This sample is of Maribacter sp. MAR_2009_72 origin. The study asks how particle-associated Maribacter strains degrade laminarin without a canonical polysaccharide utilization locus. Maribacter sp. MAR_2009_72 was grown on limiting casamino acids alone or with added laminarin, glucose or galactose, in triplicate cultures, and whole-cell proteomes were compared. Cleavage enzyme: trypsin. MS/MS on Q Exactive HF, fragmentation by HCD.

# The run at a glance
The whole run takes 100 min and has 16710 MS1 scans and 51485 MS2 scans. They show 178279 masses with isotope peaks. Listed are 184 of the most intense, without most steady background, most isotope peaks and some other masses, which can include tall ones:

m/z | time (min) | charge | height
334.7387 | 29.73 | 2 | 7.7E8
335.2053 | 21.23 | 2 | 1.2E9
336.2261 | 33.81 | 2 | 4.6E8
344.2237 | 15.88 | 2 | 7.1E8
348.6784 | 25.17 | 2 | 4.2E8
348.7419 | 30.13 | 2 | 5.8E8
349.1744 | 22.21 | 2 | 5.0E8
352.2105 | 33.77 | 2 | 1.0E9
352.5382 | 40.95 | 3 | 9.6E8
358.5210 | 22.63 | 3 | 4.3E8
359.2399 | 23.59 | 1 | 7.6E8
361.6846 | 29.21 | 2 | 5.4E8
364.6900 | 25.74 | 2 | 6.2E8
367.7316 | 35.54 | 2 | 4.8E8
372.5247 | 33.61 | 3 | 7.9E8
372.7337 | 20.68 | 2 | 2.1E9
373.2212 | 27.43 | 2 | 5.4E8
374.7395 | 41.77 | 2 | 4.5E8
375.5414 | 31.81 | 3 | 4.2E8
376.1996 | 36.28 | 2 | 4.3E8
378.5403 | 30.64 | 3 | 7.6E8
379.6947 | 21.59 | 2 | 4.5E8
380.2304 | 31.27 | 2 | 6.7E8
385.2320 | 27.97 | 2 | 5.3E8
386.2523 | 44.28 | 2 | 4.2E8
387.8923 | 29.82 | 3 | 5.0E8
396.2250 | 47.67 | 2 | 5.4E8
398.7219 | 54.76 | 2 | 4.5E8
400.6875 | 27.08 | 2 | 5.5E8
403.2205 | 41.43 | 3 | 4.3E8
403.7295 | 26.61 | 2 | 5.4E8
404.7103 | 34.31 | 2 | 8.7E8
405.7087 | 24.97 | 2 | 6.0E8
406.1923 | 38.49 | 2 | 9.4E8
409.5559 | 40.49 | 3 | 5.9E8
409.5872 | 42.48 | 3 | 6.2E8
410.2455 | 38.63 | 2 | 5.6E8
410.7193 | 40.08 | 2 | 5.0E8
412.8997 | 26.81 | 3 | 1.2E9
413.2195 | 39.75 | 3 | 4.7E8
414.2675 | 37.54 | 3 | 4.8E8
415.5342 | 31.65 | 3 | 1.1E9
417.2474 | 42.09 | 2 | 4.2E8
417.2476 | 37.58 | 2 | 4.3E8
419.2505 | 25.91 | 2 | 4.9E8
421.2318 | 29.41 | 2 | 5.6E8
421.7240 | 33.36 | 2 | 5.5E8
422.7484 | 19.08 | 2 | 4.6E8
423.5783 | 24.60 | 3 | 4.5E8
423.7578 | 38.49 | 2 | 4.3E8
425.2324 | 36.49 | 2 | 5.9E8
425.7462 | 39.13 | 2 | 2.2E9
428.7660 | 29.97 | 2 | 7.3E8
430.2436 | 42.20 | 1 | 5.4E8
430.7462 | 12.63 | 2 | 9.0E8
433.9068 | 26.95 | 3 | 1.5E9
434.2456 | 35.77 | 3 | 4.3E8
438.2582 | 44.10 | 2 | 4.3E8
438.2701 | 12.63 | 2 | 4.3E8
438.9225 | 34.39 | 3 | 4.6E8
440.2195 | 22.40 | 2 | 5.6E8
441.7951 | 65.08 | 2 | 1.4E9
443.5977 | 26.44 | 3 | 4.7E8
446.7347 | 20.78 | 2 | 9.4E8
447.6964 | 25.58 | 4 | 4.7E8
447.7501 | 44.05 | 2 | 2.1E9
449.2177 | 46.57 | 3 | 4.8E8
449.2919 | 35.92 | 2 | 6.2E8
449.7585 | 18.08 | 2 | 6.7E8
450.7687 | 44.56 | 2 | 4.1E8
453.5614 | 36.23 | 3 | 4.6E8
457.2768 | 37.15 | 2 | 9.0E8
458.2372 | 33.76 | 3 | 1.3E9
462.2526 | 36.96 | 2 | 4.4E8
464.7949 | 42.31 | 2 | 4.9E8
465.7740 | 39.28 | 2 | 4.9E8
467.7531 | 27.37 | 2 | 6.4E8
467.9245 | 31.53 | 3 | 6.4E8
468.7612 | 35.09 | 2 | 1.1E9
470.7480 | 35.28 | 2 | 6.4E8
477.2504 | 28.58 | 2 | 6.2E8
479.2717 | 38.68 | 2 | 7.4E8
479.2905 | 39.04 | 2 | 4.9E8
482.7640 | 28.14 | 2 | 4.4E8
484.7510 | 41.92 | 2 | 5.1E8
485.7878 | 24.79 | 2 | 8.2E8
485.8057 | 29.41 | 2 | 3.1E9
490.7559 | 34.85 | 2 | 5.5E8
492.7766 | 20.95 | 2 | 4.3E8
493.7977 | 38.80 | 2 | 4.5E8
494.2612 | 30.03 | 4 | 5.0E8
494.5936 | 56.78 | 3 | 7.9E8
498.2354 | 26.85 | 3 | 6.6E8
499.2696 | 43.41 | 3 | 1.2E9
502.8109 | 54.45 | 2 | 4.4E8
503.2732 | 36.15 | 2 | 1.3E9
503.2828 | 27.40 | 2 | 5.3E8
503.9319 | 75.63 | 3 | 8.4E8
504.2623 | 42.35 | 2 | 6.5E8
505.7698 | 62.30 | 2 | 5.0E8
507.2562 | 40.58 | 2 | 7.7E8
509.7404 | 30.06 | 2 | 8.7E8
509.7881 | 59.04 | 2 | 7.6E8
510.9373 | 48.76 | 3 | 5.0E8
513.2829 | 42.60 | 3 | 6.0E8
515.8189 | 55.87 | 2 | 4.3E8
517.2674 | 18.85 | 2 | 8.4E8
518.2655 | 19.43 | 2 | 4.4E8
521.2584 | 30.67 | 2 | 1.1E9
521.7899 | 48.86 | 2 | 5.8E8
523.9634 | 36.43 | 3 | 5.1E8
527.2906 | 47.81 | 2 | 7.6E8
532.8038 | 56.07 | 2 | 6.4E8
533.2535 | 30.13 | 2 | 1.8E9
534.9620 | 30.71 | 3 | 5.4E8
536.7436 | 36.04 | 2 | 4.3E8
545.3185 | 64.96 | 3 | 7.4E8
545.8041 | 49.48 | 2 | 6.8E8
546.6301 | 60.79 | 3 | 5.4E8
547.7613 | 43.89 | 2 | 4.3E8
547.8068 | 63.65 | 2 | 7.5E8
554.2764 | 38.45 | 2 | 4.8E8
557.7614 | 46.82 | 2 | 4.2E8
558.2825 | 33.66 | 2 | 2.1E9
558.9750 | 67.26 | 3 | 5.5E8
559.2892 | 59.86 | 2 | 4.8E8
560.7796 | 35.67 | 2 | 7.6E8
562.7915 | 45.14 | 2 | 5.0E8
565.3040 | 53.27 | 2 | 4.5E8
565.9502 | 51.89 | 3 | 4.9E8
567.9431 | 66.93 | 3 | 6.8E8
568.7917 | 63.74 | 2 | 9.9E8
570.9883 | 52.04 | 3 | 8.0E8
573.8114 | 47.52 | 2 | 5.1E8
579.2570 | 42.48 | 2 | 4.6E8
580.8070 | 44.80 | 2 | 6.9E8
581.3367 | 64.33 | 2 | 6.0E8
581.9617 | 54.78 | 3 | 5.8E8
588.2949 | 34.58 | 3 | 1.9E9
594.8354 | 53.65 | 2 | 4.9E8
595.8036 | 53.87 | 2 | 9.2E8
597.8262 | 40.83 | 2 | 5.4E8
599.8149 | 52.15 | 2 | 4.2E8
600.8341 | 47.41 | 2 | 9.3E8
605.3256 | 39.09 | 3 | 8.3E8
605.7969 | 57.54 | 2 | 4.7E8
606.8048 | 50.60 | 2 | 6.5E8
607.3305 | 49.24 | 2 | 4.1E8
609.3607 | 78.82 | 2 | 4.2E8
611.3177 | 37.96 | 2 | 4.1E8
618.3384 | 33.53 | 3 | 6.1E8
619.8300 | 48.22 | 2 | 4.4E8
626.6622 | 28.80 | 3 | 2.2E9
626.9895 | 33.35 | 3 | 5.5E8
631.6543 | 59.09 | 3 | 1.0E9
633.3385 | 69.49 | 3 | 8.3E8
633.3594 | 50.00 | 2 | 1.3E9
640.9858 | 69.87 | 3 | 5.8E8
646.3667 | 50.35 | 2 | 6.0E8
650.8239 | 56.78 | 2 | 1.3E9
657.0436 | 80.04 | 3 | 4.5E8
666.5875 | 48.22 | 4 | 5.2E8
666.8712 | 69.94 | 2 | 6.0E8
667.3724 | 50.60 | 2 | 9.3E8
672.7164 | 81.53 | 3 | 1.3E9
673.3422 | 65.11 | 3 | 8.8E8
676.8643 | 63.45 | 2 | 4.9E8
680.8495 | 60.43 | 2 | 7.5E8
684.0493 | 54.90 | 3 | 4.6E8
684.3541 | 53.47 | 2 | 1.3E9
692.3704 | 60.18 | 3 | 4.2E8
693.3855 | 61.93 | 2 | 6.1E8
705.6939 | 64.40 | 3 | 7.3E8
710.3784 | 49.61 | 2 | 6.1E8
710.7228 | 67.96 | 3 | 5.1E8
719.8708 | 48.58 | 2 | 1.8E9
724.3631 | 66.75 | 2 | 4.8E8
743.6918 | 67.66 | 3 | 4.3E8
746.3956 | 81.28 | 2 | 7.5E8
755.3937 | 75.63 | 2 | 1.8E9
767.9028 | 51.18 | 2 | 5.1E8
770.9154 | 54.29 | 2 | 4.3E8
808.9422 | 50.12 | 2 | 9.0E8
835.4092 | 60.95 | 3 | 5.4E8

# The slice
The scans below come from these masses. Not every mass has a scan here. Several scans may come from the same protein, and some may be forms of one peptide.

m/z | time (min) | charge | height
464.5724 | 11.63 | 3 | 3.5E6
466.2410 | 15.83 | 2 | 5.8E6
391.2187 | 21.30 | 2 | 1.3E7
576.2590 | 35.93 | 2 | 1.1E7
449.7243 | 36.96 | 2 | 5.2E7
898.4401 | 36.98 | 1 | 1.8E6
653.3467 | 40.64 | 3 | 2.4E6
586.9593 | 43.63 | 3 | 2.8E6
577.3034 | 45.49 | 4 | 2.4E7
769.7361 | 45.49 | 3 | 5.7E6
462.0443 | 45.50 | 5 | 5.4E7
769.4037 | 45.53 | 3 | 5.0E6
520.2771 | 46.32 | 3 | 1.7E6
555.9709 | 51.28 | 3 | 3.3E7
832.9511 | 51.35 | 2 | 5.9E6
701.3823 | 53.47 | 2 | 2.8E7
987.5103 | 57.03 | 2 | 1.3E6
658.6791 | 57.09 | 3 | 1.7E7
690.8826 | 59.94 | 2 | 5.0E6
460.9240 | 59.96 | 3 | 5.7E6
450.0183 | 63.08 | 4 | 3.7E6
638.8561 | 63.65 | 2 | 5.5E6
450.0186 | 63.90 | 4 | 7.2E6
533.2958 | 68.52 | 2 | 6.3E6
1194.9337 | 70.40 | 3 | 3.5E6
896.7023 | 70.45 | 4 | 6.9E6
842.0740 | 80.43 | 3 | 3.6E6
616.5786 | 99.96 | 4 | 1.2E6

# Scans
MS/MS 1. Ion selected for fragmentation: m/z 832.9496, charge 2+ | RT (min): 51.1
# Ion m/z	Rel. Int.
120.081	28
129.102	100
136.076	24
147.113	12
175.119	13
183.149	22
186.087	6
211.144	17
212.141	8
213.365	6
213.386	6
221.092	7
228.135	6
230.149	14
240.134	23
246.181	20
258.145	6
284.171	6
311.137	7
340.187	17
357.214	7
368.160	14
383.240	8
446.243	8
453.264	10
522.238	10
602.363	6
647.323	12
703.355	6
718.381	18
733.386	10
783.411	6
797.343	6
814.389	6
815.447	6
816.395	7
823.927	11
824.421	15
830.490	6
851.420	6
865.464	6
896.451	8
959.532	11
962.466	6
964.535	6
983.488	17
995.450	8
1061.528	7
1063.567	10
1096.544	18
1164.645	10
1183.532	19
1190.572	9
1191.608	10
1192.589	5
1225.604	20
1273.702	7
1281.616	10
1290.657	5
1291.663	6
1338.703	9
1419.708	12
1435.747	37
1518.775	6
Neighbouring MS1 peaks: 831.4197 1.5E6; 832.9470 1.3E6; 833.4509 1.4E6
Fragment annotation: 246.181 y_2 +KV; 602.363 y_5 +QVE; 733.386 y_6 +M; 896.451 y_7 +Y; 983.488 y_8 +S; 1225.604 y_10 +EL; 1338.703 y_11 +L; 1435.747 y_12 +P; 718.381 y_12++; 230.149 b_2 +KT; 1063.567 b_9; 1191.608 b_10 +Q; 1290.657 b_11 +V; 1419.708 b_12 +E; 357.214 y_3-H2O; 1518.775 y_13-H2O; 212.141 b_2-H2O; 824.421 precursor-NH3++; 340.187 internal-PLE; 522.238 internal-YMQV; 136.076 imm. Y; 1291.663 b_11 iso1
Interpretation: KTPLELSYMQVEKV
Assignment confidence: secure, 99%

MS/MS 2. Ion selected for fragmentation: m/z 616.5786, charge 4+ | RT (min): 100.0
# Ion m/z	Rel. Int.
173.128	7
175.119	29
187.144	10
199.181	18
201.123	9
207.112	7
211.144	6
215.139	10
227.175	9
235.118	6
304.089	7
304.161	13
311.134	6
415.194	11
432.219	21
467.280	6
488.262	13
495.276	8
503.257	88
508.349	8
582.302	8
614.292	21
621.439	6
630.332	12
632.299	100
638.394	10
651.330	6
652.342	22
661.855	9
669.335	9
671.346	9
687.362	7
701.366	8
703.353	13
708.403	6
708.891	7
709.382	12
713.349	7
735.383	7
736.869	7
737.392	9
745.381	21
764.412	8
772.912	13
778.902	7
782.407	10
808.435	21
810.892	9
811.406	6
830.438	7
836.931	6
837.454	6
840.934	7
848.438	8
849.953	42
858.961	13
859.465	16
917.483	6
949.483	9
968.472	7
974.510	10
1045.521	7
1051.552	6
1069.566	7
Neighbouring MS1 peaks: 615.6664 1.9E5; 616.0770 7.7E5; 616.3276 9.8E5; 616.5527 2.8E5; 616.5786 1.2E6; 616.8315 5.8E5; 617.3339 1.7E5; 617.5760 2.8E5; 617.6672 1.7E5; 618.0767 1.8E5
Fragment annotation: 175.119 y_1 +R; 304.161 y_2 +E; 432.219 y_3 +Q; 503.257 y_4 +A; 632.299 y_5 +E; 745.381 y_6 +L; 917.483 y_8 +AT; 1045.521 y_10 +GA; 227.175 b_2 +LL; 495.276 b_4 +MH; 582.302 b_5 +S; 669.335 b_6 +S; 782.407 b_7 +I; 1069.566 b_10 +SLS; 652.342 b_12++ +PH; 708.891 b_13++ +I; 737.392 b_14++ +G; 772.912 b_15++ +A; 808.435 b_16++ +A; 858.961 b_17++ +T; 415.194 y_3-NH3; 614.292 y_5-H2O; 651.330 b_6-H2O; 764.412 b_7-H2O; 1051.552 b_10-H2O; 849.953 b_17-H2O++; 199.181 a_2; 467.280 a_4; 173.128 internal-SI-CO; 187.144 internal-TL-CO; 201.123 internal-SI; 215.139 internal-TL; 235.118 internal-PH; 859.465 b_17++ iso1
Interpretation: LLMHSSISLSPHIGAATLEAQER with an M+2 precursor
Assignment confidence: secure, 98%

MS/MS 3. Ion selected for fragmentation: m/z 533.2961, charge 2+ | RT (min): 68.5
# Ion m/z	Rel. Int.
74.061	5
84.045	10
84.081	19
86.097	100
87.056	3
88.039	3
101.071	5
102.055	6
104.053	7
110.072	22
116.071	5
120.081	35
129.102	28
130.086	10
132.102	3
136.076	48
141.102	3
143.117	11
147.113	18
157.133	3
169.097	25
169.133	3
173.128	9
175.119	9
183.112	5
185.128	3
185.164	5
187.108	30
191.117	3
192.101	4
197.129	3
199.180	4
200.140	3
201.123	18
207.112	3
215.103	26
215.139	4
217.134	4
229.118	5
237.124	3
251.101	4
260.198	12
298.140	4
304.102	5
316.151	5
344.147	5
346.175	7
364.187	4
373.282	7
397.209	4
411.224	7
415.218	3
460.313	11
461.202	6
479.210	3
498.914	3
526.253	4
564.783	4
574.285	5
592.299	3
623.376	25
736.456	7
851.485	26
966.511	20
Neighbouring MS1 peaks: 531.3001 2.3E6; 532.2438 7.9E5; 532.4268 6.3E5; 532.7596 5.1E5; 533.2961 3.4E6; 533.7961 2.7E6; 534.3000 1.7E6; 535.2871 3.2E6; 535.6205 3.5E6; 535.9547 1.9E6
Fragment annotation: 147.113 y_1 +K; 260.198 y_2 +L; 373.282 y_3 +L; 966.511 y_8; 201.123 b_2 +VT; 316.151 b_3 +D; 129.102 y_1-H2O; 130.086 y_1-NH3; 183.112 b_2-H2O; 298.140 b_3-H2O; 173.128 a_2; 74.061 imm. T; 84.045 imm. E-H2O; 84.081 imm. K-NH3; 86.097 imm. L/I; 88.039 imm. D; 102.055 imm. E; 120.081 imm. F
Interpretation: VTDFETLLK
Assignment confidence: probable, 85%

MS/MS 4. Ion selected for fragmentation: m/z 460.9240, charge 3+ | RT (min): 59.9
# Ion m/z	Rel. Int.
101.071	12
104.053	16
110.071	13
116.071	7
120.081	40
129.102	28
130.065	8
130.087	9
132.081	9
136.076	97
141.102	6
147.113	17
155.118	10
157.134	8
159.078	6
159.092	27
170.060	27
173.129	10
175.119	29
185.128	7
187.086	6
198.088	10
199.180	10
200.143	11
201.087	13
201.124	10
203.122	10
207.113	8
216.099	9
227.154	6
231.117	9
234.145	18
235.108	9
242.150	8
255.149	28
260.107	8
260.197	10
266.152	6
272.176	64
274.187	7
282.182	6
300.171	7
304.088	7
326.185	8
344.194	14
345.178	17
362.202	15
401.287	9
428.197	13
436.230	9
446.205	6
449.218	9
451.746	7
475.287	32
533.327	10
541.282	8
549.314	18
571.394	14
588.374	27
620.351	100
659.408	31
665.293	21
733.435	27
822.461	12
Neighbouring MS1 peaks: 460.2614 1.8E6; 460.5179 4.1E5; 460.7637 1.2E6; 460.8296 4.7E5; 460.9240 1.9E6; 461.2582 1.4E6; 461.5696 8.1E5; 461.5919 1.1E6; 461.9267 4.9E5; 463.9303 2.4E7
Fragment annotation: 147.113 y_1 +K; 234.145 y_2 +S; 362.202 y_3 +Q; 475.287 y_4 +I; 588.374 y_5 +L; 659.408 y_6 +A; 822.461 y_7 +Y; 231.117 b_2 +VM; 446.205 b_4 +QS; 129.102 y_1-H2O; 130.087 y_1-NH3; 344.194 y_3-H2O; 345.178 y_3-NH3; 428.197 b_4-H2O; 541.282 b_5-H2O; 203.122 a_2; 101.071 imm. Q; 104.053 imm. M; 136.076 imm. Y
Interpretation: VMQSIYALIQSK
Assignment confidence: secure, 99%
Likely also present: WIALFNR, 2+, precursor 460.26. Ions: 175.119 y_1; 300.171 b_2; 436.230 y_3; 549.314 y_4; 620.351 y_5; 733.435 y_6

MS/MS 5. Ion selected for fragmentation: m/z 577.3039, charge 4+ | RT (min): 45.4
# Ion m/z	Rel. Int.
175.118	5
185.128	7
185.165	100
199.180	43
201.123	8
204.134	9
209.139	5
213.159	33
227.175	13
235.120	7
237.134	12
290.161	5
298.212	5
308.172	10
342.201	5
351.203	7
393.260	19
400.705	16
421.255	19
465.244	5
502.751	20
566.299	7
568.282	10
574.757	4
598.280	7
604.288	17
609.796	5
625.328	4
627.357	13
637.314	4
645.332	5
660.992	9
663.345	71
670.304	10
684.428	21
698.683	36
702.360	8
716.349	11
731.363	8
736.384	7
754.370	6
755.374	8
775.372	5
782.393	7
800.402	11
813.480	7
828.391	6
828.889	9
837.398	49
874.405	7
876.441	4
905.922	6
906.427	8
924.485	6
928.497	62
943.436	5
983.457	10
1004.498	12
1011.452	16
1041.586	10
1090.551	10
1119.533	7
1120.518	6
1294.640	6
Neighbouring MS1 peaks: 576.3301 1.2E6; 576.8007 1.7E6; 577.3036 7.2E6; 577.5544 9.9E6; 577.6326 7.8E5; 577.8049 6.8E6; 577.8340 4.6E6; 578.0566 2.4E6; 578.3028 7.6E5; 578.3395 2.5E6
Fragment annotation: 204.134 y_2 +GK; 351.203 y_3 +F; 465.244 y_4 +N; 566.299 y_5 +T; 663.345 y_6 +P; 800.402 y_7 +H; 400.705 y_7++; 1004.498 y_9 +GF; 502.751 y_9++; 1119.533 y_10 +D; 609.796 y_11++ +V; 731.363 y_13++ +KD; 837.398 y_15++ +PD; 905.922 y_16++ +H; 604.288 y_16+++; 637.314 y_17+++ +V; 660.992 y_18+++ +A; 698.683 y_19+++ +L; 736.384 y_20+++ +I; 213.159 b_2 +VI; 645.332 y_6-H2O; 782.393 y_7-H2O; 828.391 y_15-H2O++; 828.889 y_15-NH3++; 185.165 a_2; 185.128 internal-LA; 199.180 internal-IL-CO; 209.139 internal-VH-CO; 227.175 internal-IL; 235.120 internal-HP; 237.134 internal-VH; 298.212 internal-ILA; 308.172 internal-AVH; 421.255 internal-LAVH; 670.304 internal-PDKDVD; 906.427 y_16++ iso1
Interpretation: VILAVHPDKDVDGFHPTNFGK
Assignment confidence: secure, 99%

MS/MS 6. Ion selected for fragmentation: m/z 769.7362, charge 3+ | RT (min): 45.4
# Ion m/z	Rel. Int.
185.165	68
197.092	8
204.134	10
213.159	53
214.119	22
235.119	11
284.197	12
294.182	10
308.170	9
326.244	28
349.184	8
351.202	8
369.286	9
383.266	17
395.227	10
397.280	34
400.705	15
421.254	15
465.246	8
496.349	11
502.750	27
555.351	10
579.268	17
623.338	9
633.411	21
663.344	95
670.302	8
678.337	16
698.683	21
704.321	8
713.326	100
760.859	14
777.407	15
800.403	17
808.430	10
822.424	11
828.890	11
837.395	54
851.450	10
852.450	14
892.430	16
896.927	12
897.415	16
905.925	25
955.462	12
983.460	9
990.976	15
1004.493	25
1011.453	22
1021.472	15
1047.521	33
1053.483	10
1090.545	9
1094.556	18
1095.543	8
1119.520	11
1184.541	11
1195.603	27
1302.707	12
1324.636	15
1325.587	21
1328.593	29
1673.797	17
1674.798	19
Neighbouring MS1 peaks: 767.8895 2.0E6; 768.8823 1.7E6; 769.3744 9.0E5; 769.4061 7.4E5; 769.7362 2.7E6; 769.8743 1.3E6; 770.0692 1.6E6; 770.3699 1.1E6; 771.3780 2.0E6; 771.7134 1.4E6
Fragment annotation: 204.134 y_2 +GK; 351.202 y_3 +F; 465.246 y_4 +N; 663.344 y_6 +PT; 800.403 y_7 +H; 400.705 y_7++; 1004.493 y_9 +GF; 502.750 y_9++; 1119.520 y_10 +D; 1673.797 y_15; 837.395 y_15++; 905.925 y_16++ +H; 955.462 y_17++ +V; 990.976 y_18++ +A; 1047.521 y_19++ +L; 698.683 y_19+++; 213.159 b_2 +VI; 326.244 b_3 +L; 397.280 b_4 +A; 496.349 b_5 +V; 633.411 b_6 +H; 1302.707 b_12; 822.424 b_15++ +GFH; 828.890 y_15-NH3++; 896.927 y_16-H2O++; 897.415 y_16-NH3++; 1095.543 y_20-NH3++; 185.165 a_2; 369.286 a_4; 235.119 internal-HP; 284.197 internal-LAV; 308.170 internal-AVH; 421.254 internal-LAVH; 670.302 internal-PDKDVD; 1674.798 y_15 iso1
Interpretation: VILAVHPDKDVDGFHPTNFGK with an M+1 precursor
Assignment confidence: secure, 99%

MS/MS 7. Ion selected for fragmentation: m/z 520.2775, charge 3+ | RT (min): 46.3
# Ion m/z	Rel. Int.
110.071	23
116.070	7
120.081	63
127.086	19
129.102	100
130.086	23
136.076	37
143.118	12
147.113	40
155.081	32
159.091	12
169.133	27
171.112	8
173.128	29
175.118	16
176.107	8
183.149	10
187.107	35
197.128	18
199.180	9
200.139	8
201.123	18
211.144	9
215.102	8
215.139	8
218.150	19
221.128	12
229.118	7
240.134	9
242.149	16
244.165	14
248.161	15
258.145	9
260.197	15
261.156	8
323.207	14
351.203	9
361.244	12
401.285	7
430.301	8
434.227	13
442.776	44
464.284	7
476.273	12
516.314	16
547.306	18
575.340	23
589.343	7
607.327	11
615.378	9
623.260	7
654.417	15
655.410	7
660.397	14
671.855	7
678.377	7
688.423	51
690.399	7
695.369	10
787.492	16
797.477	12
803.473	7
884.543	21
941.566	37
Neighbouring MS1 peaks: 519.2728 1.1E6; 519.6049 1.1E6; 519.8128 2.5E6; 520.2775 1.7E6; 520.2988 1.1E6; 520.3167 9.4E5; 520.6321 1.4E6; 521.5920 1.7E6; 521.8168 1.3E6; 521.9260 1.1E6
Fragment annotation: no ion series assigned
Interpretation: no peptide assigned

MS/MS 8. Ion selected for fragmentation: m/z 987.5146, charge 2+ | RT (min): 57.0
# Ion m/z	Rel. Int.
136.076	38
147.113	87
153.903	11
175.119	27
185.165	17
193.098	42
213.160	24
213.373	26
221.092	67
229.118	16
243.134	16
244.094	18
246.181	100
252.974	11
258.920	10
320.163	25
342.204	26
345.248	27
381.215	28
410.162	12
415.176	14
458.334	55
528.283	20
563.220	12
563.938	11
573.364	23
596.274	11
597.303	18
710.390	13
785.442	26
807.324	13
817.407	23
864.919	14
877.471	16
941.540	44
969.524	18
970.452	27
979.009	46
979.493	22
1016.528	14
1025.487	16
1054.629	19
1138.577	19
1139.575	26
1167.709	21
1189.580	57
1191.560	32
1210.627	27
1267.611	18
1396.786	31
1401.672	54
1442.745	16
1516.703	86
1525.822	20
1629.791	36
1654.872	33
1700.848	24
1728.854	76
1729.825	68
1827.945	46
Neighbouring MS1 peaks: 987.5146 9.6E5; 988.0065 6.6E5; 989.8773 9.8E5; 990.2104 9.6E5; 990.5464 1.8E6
Fragment annotation: 147.113 y_1 +K; 246.181 y_2 +V; 345.248 y_3 +V; 458.334 y_4 +L; 573.364 y_5 +D; 785.442 y_7 +PD; 1054.629 y_9 +VR[Methyl]; 1167.709 y_10 +I; 1396.786 y_12 +ND; 1525.822 y_13 +E; 1654.872 y_14 +E; 877.471 y_15++ +V; 221.092 b_2 +GY; 320.163 b_3 +V; 807.324 b_7; 1189.580 b_10 +IVR[Methyl]; 1401.672 b_12 +PD; 1516.703 b_13 +D; 1629.791 b_14 +L; 1728.854 b_15 +V; 864.919 b_15++; 1827.945 b_16 +V; 193.098 a_2; 1700.848 a_15; 979.009 precursor-NH3++; 185.165 internal-IV-CO; 213.160 internal-IV; 229.118 internal-VE; 244.094 internal-EN; 136.076 imm. Y
Interpretation: GYVEENDIVR[Methyl]PDDLVVK
Assignment confidence: uncertain, 55%

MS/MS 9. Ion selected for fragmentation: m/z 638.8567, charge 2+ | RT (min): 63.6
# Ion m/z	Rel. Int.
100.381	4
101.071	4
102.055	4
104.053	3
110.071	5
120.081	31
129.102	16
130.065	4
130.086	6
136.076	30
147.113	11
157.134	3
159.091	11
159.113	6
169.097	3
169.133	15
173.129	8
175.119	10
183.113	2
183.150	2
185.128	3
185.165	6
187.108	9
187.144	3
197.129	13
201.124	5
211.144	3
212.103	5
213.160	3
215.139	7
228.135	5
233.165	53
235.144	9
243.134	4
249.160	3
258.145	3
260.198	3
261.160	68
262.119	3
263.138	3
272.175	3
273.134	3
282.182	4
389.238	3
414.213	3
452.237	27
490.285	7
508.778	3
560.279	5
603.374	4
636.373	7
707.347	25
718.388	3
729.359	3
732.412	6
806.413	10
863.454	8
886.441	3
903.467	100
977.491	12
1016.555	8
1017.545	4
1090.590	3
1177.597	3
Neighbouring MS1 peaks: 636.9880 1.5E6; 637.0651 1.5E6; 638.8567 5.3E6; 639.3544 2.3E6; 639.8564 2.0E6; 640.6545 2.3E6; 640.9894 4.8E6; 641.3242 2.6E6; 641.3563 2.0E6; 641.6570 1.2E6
Fragment annotation: 175.119 y_1 +R; 560.279 y_4 +QQE; 707.347 y_5 +F; 806.413 y_6 +V; 903.467 y_7 +P; 452.237 y_7++; 1016.555 y_8 +I; 508.778 y_8++; 261.160 b_2 +LF; 414.213 y_3-H2O; 886.441 y_7-NH3; 233.165 a_2; 169.133 internal-PV-CO; 183.150 internal-IP-CO; 197.129 internal-PV; 211.144 internal-IP; 729.359 internal-PVFQQE; 101.071 imm. Q; 102.055 imm. E; 120.081 imm. F
Interpretation: LFIPVFQQER
Assignment confidence: probable, 95%

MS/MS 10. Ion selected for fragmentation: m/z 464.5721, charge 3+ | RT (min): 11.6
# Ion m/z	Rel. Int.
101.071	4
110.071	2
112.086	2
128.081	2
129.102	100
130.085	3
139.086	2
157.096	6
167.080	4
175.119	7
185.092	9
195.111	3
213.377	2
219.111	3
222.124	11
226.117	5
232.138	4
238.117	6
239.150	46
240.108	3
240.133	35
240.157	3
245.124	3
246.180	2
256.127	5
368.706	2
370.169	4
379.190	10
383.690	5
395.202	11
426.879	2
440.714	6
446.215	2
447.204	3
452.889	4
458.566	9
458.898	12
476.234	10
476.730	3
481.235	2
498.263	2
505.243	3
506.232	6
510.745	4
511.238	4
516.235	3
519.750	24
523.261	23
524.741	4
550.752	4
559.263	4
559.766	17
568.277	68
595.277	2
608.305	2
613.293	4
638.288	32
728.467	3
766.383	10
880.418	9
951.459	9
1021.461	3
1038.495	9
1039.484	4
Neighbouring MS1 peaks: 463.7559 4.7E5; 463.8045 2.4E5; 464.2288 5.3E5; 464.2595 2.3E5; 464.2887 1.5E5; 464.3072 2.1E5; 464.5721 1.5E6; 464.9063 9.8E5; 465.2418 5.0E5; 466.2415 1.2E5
Fragment annotation: 175.119 y_1 +R; 232.138 y_2 +G; 395.202 y_3 +Y; 523.261 y_4 +Q; 638.288 y_5 +D; 766.383 y_6 +K; 383.690 y_6++; 880.418 y_7 +N; 440.714 y_7++; 951.459 y_8 +A; 476.234 y_8++; 1038.495 y_9 +S; 519.750 y_9++; 568.277 y_10++ +P; 379.190 y_10+++; 506.232 y_4-NH3; 1021.461 y_9-NH3; 510.745 y_9-H2O++; 511.238 y_9-NH3++; 559.766 y_10-NH3++; 239.150 b_2-H2O; 240.133 b_2-NH3; 368.706 b_7-H2O++; 101.071 a_1; 458.566 precursor-H2O+++; 458.898 precursor-NH3+++; 157.096 internal-PS-CO; 167.080 internal-PS-H2O; 185.092 internal-PS; 238.117 internal-PSA-H2O; 256.127 internal-PSA; 370.169 internal-PSAN; 498.263 internal-PSANK; 613.293 internal-PSANKD; 112.086 imm. R-NH3
Interpretation: QKPSANKDQYGR
Assignment confidence: secure, 99%

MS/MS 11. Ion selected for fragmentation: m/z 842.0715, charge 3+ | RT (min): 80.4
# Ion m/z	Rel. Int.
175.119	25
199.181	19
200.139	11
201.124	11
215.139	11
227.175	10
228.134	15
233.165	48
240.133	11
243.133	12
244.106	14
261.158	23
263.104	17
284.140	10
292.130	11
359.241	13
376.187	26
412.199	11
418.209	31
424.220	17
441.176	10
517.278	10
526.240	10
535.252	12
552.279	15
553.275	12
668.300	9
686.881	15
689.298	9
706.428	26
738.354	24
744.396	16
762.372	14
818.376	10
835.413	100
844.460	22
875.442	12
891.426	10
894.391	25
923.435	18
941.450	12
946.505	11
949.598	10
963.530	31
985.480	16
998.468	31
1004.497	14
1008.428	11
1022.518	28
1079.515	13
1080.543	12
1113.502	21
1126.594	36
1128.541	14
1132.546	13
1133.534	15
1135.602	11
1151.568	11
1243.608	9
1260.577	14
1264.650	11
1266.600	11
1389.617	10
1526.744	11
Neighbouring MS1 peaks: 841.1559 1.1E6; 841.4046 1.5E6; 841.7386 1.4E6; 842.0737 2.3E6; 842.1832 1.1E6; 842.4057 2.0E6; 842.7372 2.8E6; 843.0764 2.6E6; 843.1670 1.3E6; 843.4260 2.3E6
Fragment annotation: 424.220 y_3 +NYK; 552.279 y_4 +Q; 738.354 y_5 +W; 835.413 y_6 +P; 418.209 y_6++; 998.468 y_7 +Y; 1113.502 y_8 +D; 1260.577 y_9 +F; 1389.617 y_10 +E; 1132.546 y_17++; 261.158 b_2 +IF; 376.187 b_3 +D; 1022.518 b_8; 1135.602 b_9 +I; 1264.650 b_10 +E; 1526.744 b_12 +FD; 535.252 y_4-NH3; 818.376 y_6-NH3; 1004.497 b_8-H2O; 233.165 a_2; 215.139 internal-LE-CO; 243.133 internal-LE; 263.104 internal-FD; 284.140 internal-PW; 412.199 internal-PWQ; 526.240 internal-PWQN
Interpretation: IFDFLEKEIEFDYPWQNYK
Assignment confidence: secure, 99%

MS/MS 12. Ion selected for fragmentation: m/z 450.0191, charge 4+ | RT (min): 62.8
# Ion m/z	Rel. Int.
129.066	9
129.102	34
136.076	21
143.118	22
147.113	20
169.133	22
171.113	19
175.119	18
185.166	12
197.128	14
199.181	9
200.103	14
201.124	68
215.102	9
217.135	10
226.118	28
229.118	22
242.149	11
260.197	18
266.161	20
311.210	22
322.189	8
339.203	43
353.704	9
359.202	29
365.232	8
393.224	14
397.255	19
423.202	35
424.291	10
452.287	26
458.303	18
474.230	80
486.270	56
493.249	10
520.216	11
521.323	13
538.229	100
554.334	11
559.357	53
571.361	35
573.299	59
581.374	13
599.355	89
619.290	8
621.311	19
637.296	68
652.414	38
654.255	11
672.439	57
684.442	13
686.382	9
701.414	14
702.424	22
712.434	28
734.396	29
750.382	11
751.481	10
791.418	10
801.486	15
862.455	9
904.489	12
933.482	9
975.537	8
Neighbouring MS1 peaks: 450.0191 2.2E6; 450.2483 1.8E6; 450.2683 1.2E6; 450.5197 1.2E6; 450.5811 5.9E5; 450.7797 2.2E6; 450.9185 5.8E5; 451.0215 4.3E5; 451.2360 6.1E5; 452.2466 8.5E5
Fragment annotation: 260.197 y_2 +K[Methyl]V; 397.255 y_3 +H; 581.374 y_5 +AL; 652.414 y_6 +A; 751.481 y_7 +V; 242.149 b_2 +LQ; 493.249 b_4 +NH; 621.311 b_6 +AG; 734.396 b_7 +I; 904.489 b_9 +IG; 975.537 b_10 +A
Interpretation: LQNHAGIIGAAVAALHK[Methyl]V
Assignment confidence: uncertain, 40%

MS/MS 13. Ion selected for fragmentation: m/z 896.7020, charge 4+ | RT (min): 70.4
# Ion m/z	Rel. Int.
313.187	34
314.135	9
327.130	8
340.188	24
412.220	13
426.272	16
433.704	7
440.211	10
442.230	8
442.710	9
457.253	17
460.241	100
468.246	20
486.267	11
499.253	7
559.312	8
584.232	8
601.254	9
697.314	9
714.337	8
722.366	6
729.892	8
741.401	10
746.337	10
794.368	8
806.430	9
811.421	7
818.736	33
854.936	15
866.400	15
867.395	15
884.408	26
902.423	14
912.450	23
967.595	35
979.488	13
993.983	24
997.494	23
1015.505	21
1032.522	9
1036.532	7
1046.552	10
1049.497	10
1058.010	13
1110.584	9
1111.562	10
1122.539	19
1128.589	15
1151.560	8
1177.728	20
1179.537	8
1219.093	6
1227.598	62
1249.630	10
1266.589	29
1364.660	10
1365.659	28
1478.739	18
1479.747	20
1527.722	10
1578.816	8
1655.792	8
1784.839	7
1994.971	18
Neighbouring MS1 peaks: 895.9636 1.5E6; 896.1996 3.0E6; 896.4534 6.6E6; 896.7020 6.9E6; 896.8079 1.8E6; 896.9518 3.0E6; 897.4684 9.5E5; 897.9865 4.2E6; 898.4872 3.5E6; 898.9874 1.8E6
Fragment annotation: 460.241 y_4; 559.312 y_5 +V; 722.366 y_6 +Y; 1046.552 y_9 +PNI; 729.892 y_13++; 811.421 y_14++ +Y; 854.936 y_15++ +S; 912.450 y_16++ +D; 993.983 y_17++ +Y; 1058.010 y_18++ +Q; 1122.539 y_19++ +E; 1227.598 y_21++ +PL; 818.736 y_21+++; 601.254 b_7; 714.337 b_8 +L; 902.423 b_10 +ST; 1015.505 b_11 +I; 1128.589 b_12 +I; 442.230 y_4-H2O; 1049.497 y_18-NH3++; 1219.093 y_21-NH3++; 584.232 b_7-NH3; 697.314 b_8-NH3; 884.408 b_10-H2O; 997.494 b_11-H2O; 1110.584 b_12-H2O; 1111.562 b_12-NH3; 1365.659 b_26-NH3++; 314.135 internal-PES; 340.188 internal-PLE; 468.246 internal-PLEQ; 746.337 internal-PLEQYD
Interpretation: LSGGNDGLSTIIPLEQYDSYANARPNIYVPESK with an M+2 precursor
Assignment confidence: secure, 99%

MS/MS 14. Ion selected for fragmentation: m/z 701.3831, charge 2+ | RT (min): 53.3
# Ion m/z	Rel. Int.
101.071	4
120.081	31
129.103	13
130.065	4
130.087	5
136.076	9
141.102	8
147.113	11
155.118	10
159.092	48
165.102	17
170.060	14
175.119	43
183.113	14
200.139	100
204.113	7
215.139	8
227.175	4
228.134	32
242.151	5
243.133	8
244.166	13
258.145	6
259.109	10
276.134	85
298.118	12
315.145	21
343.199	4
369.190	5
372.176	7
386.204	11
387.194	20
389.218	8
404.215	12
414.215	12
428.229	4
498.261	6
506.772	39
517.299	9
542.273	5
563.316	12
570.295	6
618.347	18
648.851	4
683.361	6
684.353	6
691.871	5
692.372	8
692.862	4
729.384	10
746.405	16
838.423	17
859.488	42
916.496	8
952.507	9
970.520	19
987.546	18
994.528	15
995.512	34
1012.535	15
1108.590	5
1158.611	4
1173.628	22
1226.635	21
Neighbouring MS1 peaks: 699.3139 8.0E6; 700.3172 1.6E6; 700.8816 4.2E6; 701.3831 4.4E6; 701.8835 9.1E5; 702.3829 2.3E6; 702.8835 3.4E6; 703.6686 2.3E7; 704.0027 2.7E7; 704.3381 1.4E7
Fragment annotation: 147.113 y_1 +K; 404.215 y_3 +QE; 517.299 y_4 +I; 618.347 y_5 +T; 746.405 y_6 +Q; 859.488 y_7 +L; 987.546 y_8 +Q; 1173.628 y_9 +W; 228.134 b_2 +NI; 414.215 b_3 +W; 542.273 b_4 +Q; 129.103 y_1-H2O; 130.087 y_1-NH3; 258.145 y_2-H2O; 386.204 y_3-H2O; 729.384 y_6-NH3; 970.520 y_8-NH3; 1108.590 b_9-NH3; 200.139 a_2; 691.871 precursor-H2O++; 692.372 precursor-NH3++; 215.139 internal-TI; 242.151 internal-QL; 315.145 internal-WQ; 343.199 internal-LQT; 428.229 internal-IWQ; 101.071 imm. Q; 159.092 imm. W
Interpretation: NIWQLQTIQEK with an M+1 precursor
Assignment confidence: secure, 99%

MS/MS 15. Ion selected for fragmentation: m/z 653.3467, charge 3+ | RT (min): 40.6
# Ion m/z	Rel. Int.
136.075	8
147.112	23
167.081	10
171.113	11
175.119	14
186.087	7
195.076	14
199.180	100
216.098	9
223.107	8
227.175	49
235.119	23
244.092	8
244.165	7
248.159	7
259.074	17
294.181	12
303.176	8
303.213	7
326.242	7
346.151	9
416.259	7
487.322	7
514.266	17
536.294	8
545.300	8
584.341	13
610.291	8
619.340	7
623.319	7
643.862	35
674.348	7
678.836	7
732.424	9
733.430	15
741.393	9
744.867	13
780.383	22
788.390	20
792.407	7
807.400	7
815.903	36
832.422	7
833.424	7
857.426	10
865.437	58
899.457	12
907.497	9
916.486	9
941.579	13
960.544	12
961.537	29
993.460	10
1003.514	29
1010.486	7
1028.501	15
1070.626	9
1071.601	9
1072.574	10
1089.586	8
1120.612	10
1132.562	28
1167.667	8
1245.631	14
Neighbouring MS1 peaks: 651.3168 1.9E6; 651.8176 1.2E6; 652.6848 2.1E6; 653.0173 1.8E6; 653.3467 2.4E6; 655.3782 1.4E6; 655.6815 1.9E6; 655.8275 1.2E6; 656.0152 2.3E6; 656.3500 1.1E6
Fragment annotation: 175.119 y_1 +R; 303.176 y_2 +Q; 416.259 y_3 +I; 545.300 y_4 +E; 674.348 y_5 +E; 788.390 y_6 +N; 916.486 y_7 +K; 1003.514 y_8 +S; 1132.562 y_9 +E; 1245.631 y_10 +L; 623.319 y_10++; 744.867 y_12++ +NE; 780.383 y_13++ +A; 815.903 y_14++ +A; 865.437 y_15++ +V; 227.175 b_2 +LI; 326.242 b_3 +V; 899.457 y_7-NH3; 678.836 y_11-H2O++; 807.400 y_14-NH3++; 199.180 a_2; 171.113 internal-VA; 186.087 internal-AN; 216.098 internal-NE-CO; 244.092 internal-NE
Interpretation: LIVAANELESKNEEIQR with an M+2 precursor
Assignment confidence: probable, 90%

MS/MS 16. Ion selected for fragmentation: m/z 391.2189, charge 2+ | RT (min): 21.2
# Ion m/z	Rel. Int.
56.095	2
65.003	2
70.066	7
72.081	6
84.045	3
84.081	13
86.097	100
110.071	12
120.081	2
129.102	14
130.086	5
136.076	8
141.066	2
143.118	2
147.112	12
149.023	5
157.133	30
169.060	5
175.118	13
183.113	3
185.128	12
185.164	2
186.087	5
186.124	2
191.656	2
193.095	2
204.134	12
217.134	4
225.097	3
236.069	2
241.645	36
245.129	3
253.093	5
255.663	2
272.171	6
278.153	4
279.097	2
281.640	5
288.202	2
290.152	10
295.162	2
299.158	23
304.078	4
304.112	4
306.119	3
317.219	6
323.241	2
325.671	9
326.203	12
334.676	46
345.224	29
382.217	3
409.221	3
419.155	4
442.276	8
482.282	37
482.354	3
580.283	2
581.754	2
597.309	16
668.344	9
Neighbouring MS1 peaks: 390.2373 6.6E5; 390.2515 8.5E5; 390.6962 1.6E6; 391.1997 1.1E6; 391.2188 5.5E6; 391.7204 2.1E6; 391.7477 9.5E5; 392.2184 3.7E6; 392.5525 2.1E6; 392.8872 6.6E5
Fragment annotation: no ion series assigned
Interpretation: no peptide assigned

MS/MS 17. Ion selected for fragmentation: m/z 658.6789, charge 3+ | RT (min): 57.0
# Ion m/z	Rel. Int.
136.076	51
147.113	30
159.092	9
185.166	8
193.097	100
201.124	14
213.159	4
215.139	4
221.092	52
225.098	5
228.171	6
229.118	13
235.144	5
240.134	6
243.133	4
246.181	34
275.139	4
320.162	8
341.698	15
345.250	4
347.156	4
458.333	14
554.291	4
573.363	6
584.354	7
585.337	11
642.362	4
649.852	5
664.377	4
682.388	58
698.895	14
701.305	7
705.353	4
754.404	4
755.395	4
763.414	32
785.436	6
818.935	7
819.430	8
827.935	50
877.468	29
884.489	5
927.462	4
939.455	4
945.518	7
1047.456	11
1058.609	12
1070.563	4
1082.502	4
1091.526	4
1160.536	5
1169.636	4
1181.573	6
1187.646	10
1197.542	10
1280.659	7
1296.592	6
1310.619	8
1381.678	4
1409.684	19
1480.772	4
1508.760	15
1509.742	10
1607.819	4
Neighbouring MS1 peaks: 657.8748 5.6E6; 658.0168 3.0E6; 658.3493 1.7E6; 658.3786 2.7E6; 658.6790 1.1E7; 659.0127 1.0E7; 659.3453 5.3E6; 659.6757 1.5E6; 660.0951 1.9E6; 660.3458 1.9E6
Fragment annotation: 147.113 y_1 +K; 246.181 y_2 +V; 345.250 y_3 +V; 458.333 y_4 +L; 573.363 y_5 +D; 785.436 y_7 +PD; 584.354 y_10++ +IVR[Methyl]; 698.895 y_12++ +ND; 763.414 y_13++ +E; 827.935 y_14++ +E; 877.468 y_15++ +V; 221.092 b_2 +GY; 320.162 b_3 +V; 228.171 y_2-H2O; 754.404 y_13-H2O++; 818.935 y_14-H2O++; 819.430 y_14-NH3++; 193.097 a_2; 185.166 internal-IV-CO; 201.124 internal-VE-CO; 213.159 internal-IV; 229.118 internal-VE; 136.076 imm. Y
Interpretation: GYVEENDIVR[Methyl]PDDLVVK
Assignment confidence: uncertain, 60%
Alternative assignments: GYVEEND[Methyl]IVRPDDLVVK - outside chance, 15%; GYVEENDIVRPD[Methyl]DLVVK - outside chance, 5%

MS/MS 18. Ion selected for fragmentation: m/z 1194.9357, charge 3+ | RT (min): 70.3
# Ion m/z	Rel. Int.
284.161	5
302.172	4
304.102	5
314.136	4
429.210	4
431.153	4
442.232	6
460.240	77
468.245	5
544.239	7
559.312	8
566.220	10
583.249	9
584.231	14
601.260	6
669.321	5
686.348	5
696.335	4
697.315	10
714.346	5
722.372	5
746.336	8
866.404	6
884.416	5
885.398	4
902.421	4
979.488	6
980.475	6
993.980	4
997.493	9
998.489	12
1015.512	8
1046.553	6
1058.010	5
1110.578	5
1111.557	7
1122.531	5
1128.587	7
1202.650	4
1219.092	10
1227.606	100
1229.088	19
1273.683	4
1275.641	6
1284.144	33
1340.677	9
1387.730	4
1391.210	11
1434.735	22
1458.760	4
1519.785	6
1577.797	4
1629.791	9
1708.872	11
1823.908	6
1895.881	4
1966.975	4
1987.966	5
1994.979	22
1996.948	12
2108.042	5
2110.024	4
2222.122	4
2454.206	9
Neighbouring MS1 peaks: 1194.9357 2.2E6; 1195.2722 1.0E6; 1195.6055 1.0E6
Fragment annotation: 460.240 y_4; 559.312 y_5 +V; 722.372 y_6 +Y; 1046.553 y_9 +PNI; 1202.650 y_10 +R; 1273.683 y_11 +A; 1387.730 y_12 +N; 1458.760 y_13 +A; 1708.872 y_15 +SY; 1823.908 y_16 +D; 993.980 y_17++ +Y; 1058.010 y_18++ +Q; 1122.531 y_19++ +E; 2454.206 y_21 +PL; 1227.606 y_21++; 1284.144 y_22++ +I; 1340.677 y_23++ +I; 1391.210 y_24++ +T; 1434.735 y_25++ +S; 1519.785 y_27++ +GL; 429.210 b_5; 544.239 b_6 +D; 601.260 b_7 +G; 714.346 b_8 +L; 902.421 b_10 +ST; 1015.512 b_11 +I; 1128.587 b_12 +I; 442.232 y_4-H2O; 1219.092 y_21-NH3++; 1275.641 y_22-NH3++; 583.249 b_7-H2O; 584.231 b_7-NH3; 696.335 b_8-H2O; 697.315 b_8-NH3; 884.416 b_10-H2O; 885.398 b_10-NH3; 997.493 b_11-H2O; 998.489 b_11-NH3; 1110.578 b_12-H2O; 1111.557 b_12-NH3; 1577.797 b_16-H2O; 686.348 a_8; 284.161 internal-LST-H2O; 302.172 internal-LST; 314.136 internal-PES; 468.245 internal-PLEQ; 746.336 internal-PLEQYD
Interpretation: LSGGNDGLSTIIPLEQYDSYANARPNIYVPESK with an M+1 precursor
Assignment confidence: secure, 99%

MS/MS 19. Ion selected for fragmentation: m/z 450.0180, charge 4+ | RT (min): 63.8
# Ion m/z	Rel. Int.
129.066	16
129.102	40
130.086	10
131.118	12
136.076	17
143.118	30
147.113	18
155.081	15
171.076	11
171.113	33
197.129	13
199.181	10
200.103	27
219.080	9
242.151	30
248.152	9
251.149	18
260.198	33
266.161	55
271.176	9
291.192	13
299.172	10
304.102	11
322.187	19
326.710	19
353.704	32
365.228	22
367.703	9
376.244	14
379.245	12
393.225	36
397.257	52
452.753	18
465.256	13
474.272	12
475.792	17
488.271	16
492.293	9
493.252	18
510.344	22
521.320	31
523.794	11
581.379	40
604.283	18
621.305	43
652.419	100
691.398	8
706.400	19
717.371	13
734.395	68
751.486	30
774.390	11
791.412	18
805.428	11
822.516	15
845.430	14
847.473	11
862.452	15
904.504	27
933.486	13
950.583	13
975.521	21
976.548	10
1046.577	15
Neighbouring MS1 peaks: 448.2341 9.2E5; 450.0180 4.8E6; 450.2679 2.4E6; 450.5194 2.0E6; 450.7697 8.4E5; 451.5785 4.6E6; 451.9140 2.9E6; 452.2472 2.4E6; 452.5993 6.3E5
Fragment annotation: 260.198 y_2 +K[Methyl]V; 397.257 y_3 +H; 510.344 y_4 +L; 581.379 y_5 +A; 291.192 y_5++; 652.419 y_6 +A; 326.710 y_6++; 751.486 y_7 +V; 376.244 y_7++; 822.516 y_8 +A; 950.583 y_10 +GA; 475.792 y_10++; 242.151 b_2 +LQ; 493.252 b_4 +NH; 621.305 b_6 +AG; 734.395 b_7 +I; 367.703 b_7++; 847.473 b_8 +I; 904.504 b_9 +G; 452.753 b_9++; 975.521 b_10 +A; 488.271 b_10++; 1046.577 b_11 +A; 523.794 b_11++; 379.245 y_3-H2O; 604.283 b_6-NH3; 717.371 b_7-NH3; 465.256 a_4; 706.400 a_7; 129.066 internal-AG; 143.118 internal-GI-CO; 171.113 internal-GI; 200.103 internal-GAA; 251.149 internal-LH; 299.172 internal-GAAV; 322.187 internal-ALH; 393.225 internal-AALH
Interpretation: LQNHAGIIGAAVAALHK[Methyl]V
Assignment confidence: probable, 85%

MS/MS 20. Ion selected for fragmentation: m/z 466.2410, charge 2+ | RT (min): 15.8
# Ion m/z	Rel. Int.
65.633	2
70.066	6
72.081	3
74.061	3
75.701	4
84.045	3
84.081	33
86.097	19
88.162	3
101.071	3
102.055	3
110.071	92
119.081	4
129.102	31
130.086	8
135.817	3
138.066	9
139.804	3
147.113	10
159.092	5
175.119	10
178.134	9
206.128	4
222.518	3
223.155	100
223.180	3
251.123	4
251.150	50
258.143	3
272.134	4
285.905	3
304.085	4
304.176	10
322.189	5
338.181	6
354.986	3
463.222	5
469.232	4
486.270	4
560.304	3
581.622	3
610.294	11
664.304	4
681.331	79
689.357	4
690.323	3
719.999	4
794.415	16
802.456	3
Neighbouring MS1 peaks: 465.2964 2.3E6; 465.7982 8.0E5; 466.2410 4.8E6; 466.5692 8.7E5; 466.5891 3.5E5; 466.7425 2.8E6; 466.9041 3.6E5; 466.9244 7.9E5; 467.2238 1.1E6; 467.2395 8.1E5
Fragment annotation: 175.119 y_1 +R; 463.222 y_4 +SSN; 610.294 y_5 +F; 681.331 y_6 +A; 794.415 y_7 +I; 251.150 b_2 +HI; 322.189 b_3 +A; 272.134 y_2-NH3; 664.304 y_6-NH3; 304.176 b_3-H2O; 223.155 a_2; 86.097 imm. L/I; 110.071 imm. H
Interpretation: HIAFSSNR
Assignment confidence: secure, 99%

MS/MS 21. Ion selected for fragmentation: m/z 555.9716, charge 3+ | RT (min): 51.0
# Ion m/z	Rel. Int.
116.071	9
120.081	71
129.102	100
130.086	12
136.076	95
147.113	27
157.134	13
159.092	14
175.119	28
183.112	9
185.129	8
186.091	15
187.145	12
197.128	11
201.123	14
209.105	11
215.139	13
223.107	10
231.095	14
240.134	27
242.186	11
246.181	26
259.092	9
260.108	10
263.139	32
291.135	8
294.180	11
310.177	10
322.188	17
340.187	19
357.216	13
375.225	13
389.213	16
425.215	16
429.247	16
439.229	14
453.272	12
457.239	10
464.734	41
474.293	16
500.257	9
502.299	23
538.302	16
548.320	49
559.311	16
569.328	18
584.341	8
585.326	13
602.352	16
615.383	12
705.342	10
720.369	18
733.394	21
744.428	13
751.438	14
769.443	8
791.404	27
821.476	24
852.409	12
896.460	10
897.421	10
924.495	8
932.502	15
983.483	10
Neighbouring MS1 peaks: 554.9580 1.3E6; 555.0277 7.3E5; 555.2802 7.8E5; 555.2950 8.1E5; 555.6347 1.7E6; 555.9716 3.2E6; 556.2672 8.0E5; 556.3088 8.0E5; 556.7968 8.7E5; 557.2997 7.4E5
Fragment annotation: 246.181 y_2 +KV; 375.225 y_3 +E; 474.293 y_4 +V; 602.352 y_5 +Q; 733.394 y_6 +M; 896.460 y_7 +Y; 983.483 y_8 +S; 569.328 b_5; 769.443 b_7 +LS; 932.502 b_8 +Y; 357.216 y_3-H2O; 584.341 y_5-H2O; 585.326 y_5-NH3; 310.177 b_3-NH3; 751.438 b_7-H2O; 340.187 internal-PLE; 453.272 internal-PLEL; 136.076 imm. Y
Interpretation: KTPLELSYMQVEKV with an M+1 precursor
Assignment confidence: secure, 99%

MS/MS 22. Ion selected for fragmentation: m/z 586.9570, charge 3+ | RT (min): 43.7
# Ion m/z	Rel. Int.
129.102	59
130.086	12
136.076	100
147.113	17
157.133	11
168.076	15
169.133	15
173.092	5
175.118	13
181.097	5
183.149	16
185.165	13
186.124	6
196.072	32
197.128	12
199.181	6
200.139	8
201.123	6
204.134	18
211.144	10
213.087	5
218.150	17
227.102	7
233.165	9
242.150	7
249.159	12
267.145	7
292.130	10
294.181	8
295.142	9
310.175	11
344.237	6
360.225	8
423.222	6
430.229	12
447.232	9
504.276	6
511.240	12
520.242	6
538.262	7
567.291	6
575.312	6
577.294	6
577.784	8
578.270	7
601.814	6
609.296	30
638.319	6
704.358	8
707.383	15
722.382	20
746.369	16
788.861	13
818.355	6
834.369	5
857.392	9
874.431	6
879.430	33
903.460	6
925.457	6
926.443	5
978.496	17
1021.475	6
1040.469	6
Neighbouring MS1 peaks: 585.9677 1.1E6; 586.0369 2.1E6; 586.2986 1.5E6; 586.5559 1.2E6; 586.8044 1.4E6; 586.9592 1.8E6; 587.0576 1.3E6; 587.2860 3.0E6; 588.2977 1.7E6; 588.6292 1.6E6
Fragment annotation: 147.113 y_1 +K; 204.134 y_2 +G; 360.225 y_4 +GV; 746.369 y_7 +NE[Methyl]E; 874.431 y_8 +Q; 538.262 b_5; 609.296 b_6 +A; 722.382 b_7 +I; 129.102 y_1-H2O; 130.086 y_1-NH3; 186.124 y_2-H2O; 857.392 y_8-NH3; 638.319 y_12-NH3++; 136.076 imm. Y
Interpretation: HIDTAAIYQNE[Methyl]EGVGK
Assignment confidence: uncertain, 45%
Alternative assignments: HIDTAAIYQNEE[Methyl]GVGK - uncertain, 45%

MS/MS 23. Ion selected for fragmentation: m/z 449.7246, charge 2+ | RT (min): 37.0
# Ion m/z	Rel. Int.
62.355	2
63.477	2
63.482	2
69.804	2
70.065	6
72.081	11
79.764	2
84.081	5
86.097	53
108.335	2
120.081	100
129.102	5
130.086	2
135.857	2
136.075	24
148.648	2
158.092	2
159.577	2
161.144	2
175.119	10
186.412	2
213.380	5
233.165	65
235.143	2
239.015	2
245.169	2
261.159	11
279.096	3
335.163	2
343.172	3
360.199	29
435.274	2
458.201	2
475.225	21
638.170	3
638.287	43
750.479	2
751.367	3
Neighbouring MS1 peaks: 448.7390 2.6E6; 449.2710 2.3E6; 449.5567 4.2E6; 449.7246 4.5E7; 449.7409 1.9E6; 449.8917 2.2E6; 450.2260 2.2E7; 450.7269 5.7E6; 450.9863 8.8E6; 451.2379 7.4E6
Fragment annotation: 175.119 y_1 +R; 360.199 y_3 +AN; 475.225 y_4 +D; 638.287 y_5 +Y; 751.367 y_6 +L; 261.159 b_2 +FL; 158.092 y_1-NH3; 343.172 y_3-NH3; 458.201 y_4-NH3; 233.165 a_2; 279.096 internal-YD; 86.097 imm. L/I; 120.081 imm. F; 136.075 imm. Y
Interpretation: FLYDANR
Assignment confidence: secure, 99%

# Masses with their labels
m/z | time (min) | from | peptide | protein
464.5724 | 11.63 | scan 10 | QKPSANKDQYGR | -
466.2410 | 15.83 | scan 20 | HIAFSSNR | -
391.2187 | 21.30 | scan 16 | unlabelled | -
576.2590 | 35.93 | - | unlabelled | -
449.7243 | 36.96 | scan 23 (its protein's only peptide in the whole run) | FLYDANR | D-3-phosphoglycerate dehydrogenase (A0ABY0UEF0) (rests on one peptide)
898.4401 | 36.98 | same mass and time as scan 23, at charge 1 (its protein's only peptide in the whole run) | FLYDANR | D-3-phosphoglycerate dehydrogenase (A0ABY0UEF0) (rests on one peptide)
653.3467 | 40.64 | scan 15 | LIVAANELESKNEEIQR with an M+2 precursor | -
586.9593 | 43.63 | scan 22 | HIDTAAIYQNE[Methyl]EGVGK (site uncertain) | -
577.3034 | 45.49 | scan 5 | VILAVHPDKDVDGFHPTNFGK | -
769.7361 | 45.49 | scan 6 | VILAVHPDKDVDGFHPTNFGK with an M+1 precursor | -
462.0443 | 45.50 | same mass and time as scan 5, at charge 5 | VILAVHPDKDVDGFHPTNFGK | -
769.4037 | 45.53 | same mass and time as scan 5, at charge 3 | VILAVHPDKDVDGFHPTNFGK | -
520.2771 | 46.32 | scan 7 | unlabelled | -
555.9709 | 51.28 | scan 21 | KTPLELSYMQVEKV with an M+1 precursor | -
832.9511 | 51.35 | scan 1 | KTPLELSYMQVEKV | -
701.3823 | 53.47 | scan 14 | NIWQLQTIQEK with an M+1 precursor | -
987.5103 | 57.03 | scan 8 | GYVEENDIVR[Methyl]PDDLVVK (uncertain) | -
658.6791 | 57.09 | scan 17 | GYVEENDIVR[Methyl]PDDLVVK (site uncertain) | -
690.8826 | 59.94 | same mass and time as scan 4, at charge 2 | VMQSIYALIQSK | -
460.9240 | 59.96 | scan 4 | VMQSIYALIQSK | -
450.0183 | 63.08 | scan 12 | LQNHAGIIGAAVAALHK[Methyl]V (only a guess) | -
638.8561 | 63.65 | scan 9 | LFIPVFQQER | -
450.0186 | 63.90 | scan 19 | LQNHAGIIGAAVAALHK[Methyl]V | -
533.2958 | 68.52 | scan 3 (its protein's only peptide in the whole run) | VTDFETLLK | Uncharacterized protein (A0A223V7W5) (rests on one peptide)
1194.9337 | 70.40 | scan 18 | LSGGNDGLSTIIPLEQYDSYANARPNIYVPESK with an M+1 precursor | -
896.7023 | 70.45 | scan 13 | LSGGNDGLSTIIPLEQYDSYANARPNIYVPESK with an M+2 precursor | -
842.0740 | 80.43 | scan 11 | IFDFLEKEIEFDYPWQNYK | -
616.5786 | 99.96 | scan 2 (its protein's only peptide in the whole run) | LLMHSSISLSPHIGAATLEAQER with an M+2 precursor | D-3-phosphoglycerate dehydrogenase (A0ABY0UEF0) (rests on one peptide)

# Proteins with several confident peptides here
- Scans 2 and 23: 2 peptides of D-3-phosphoglycerate dehydrogenase (SAMN05192545_1581, A0ABY0UEF0, Maribacter dokdonensis). These scans cover residues 115-121 and 280-302 of its 316 residues.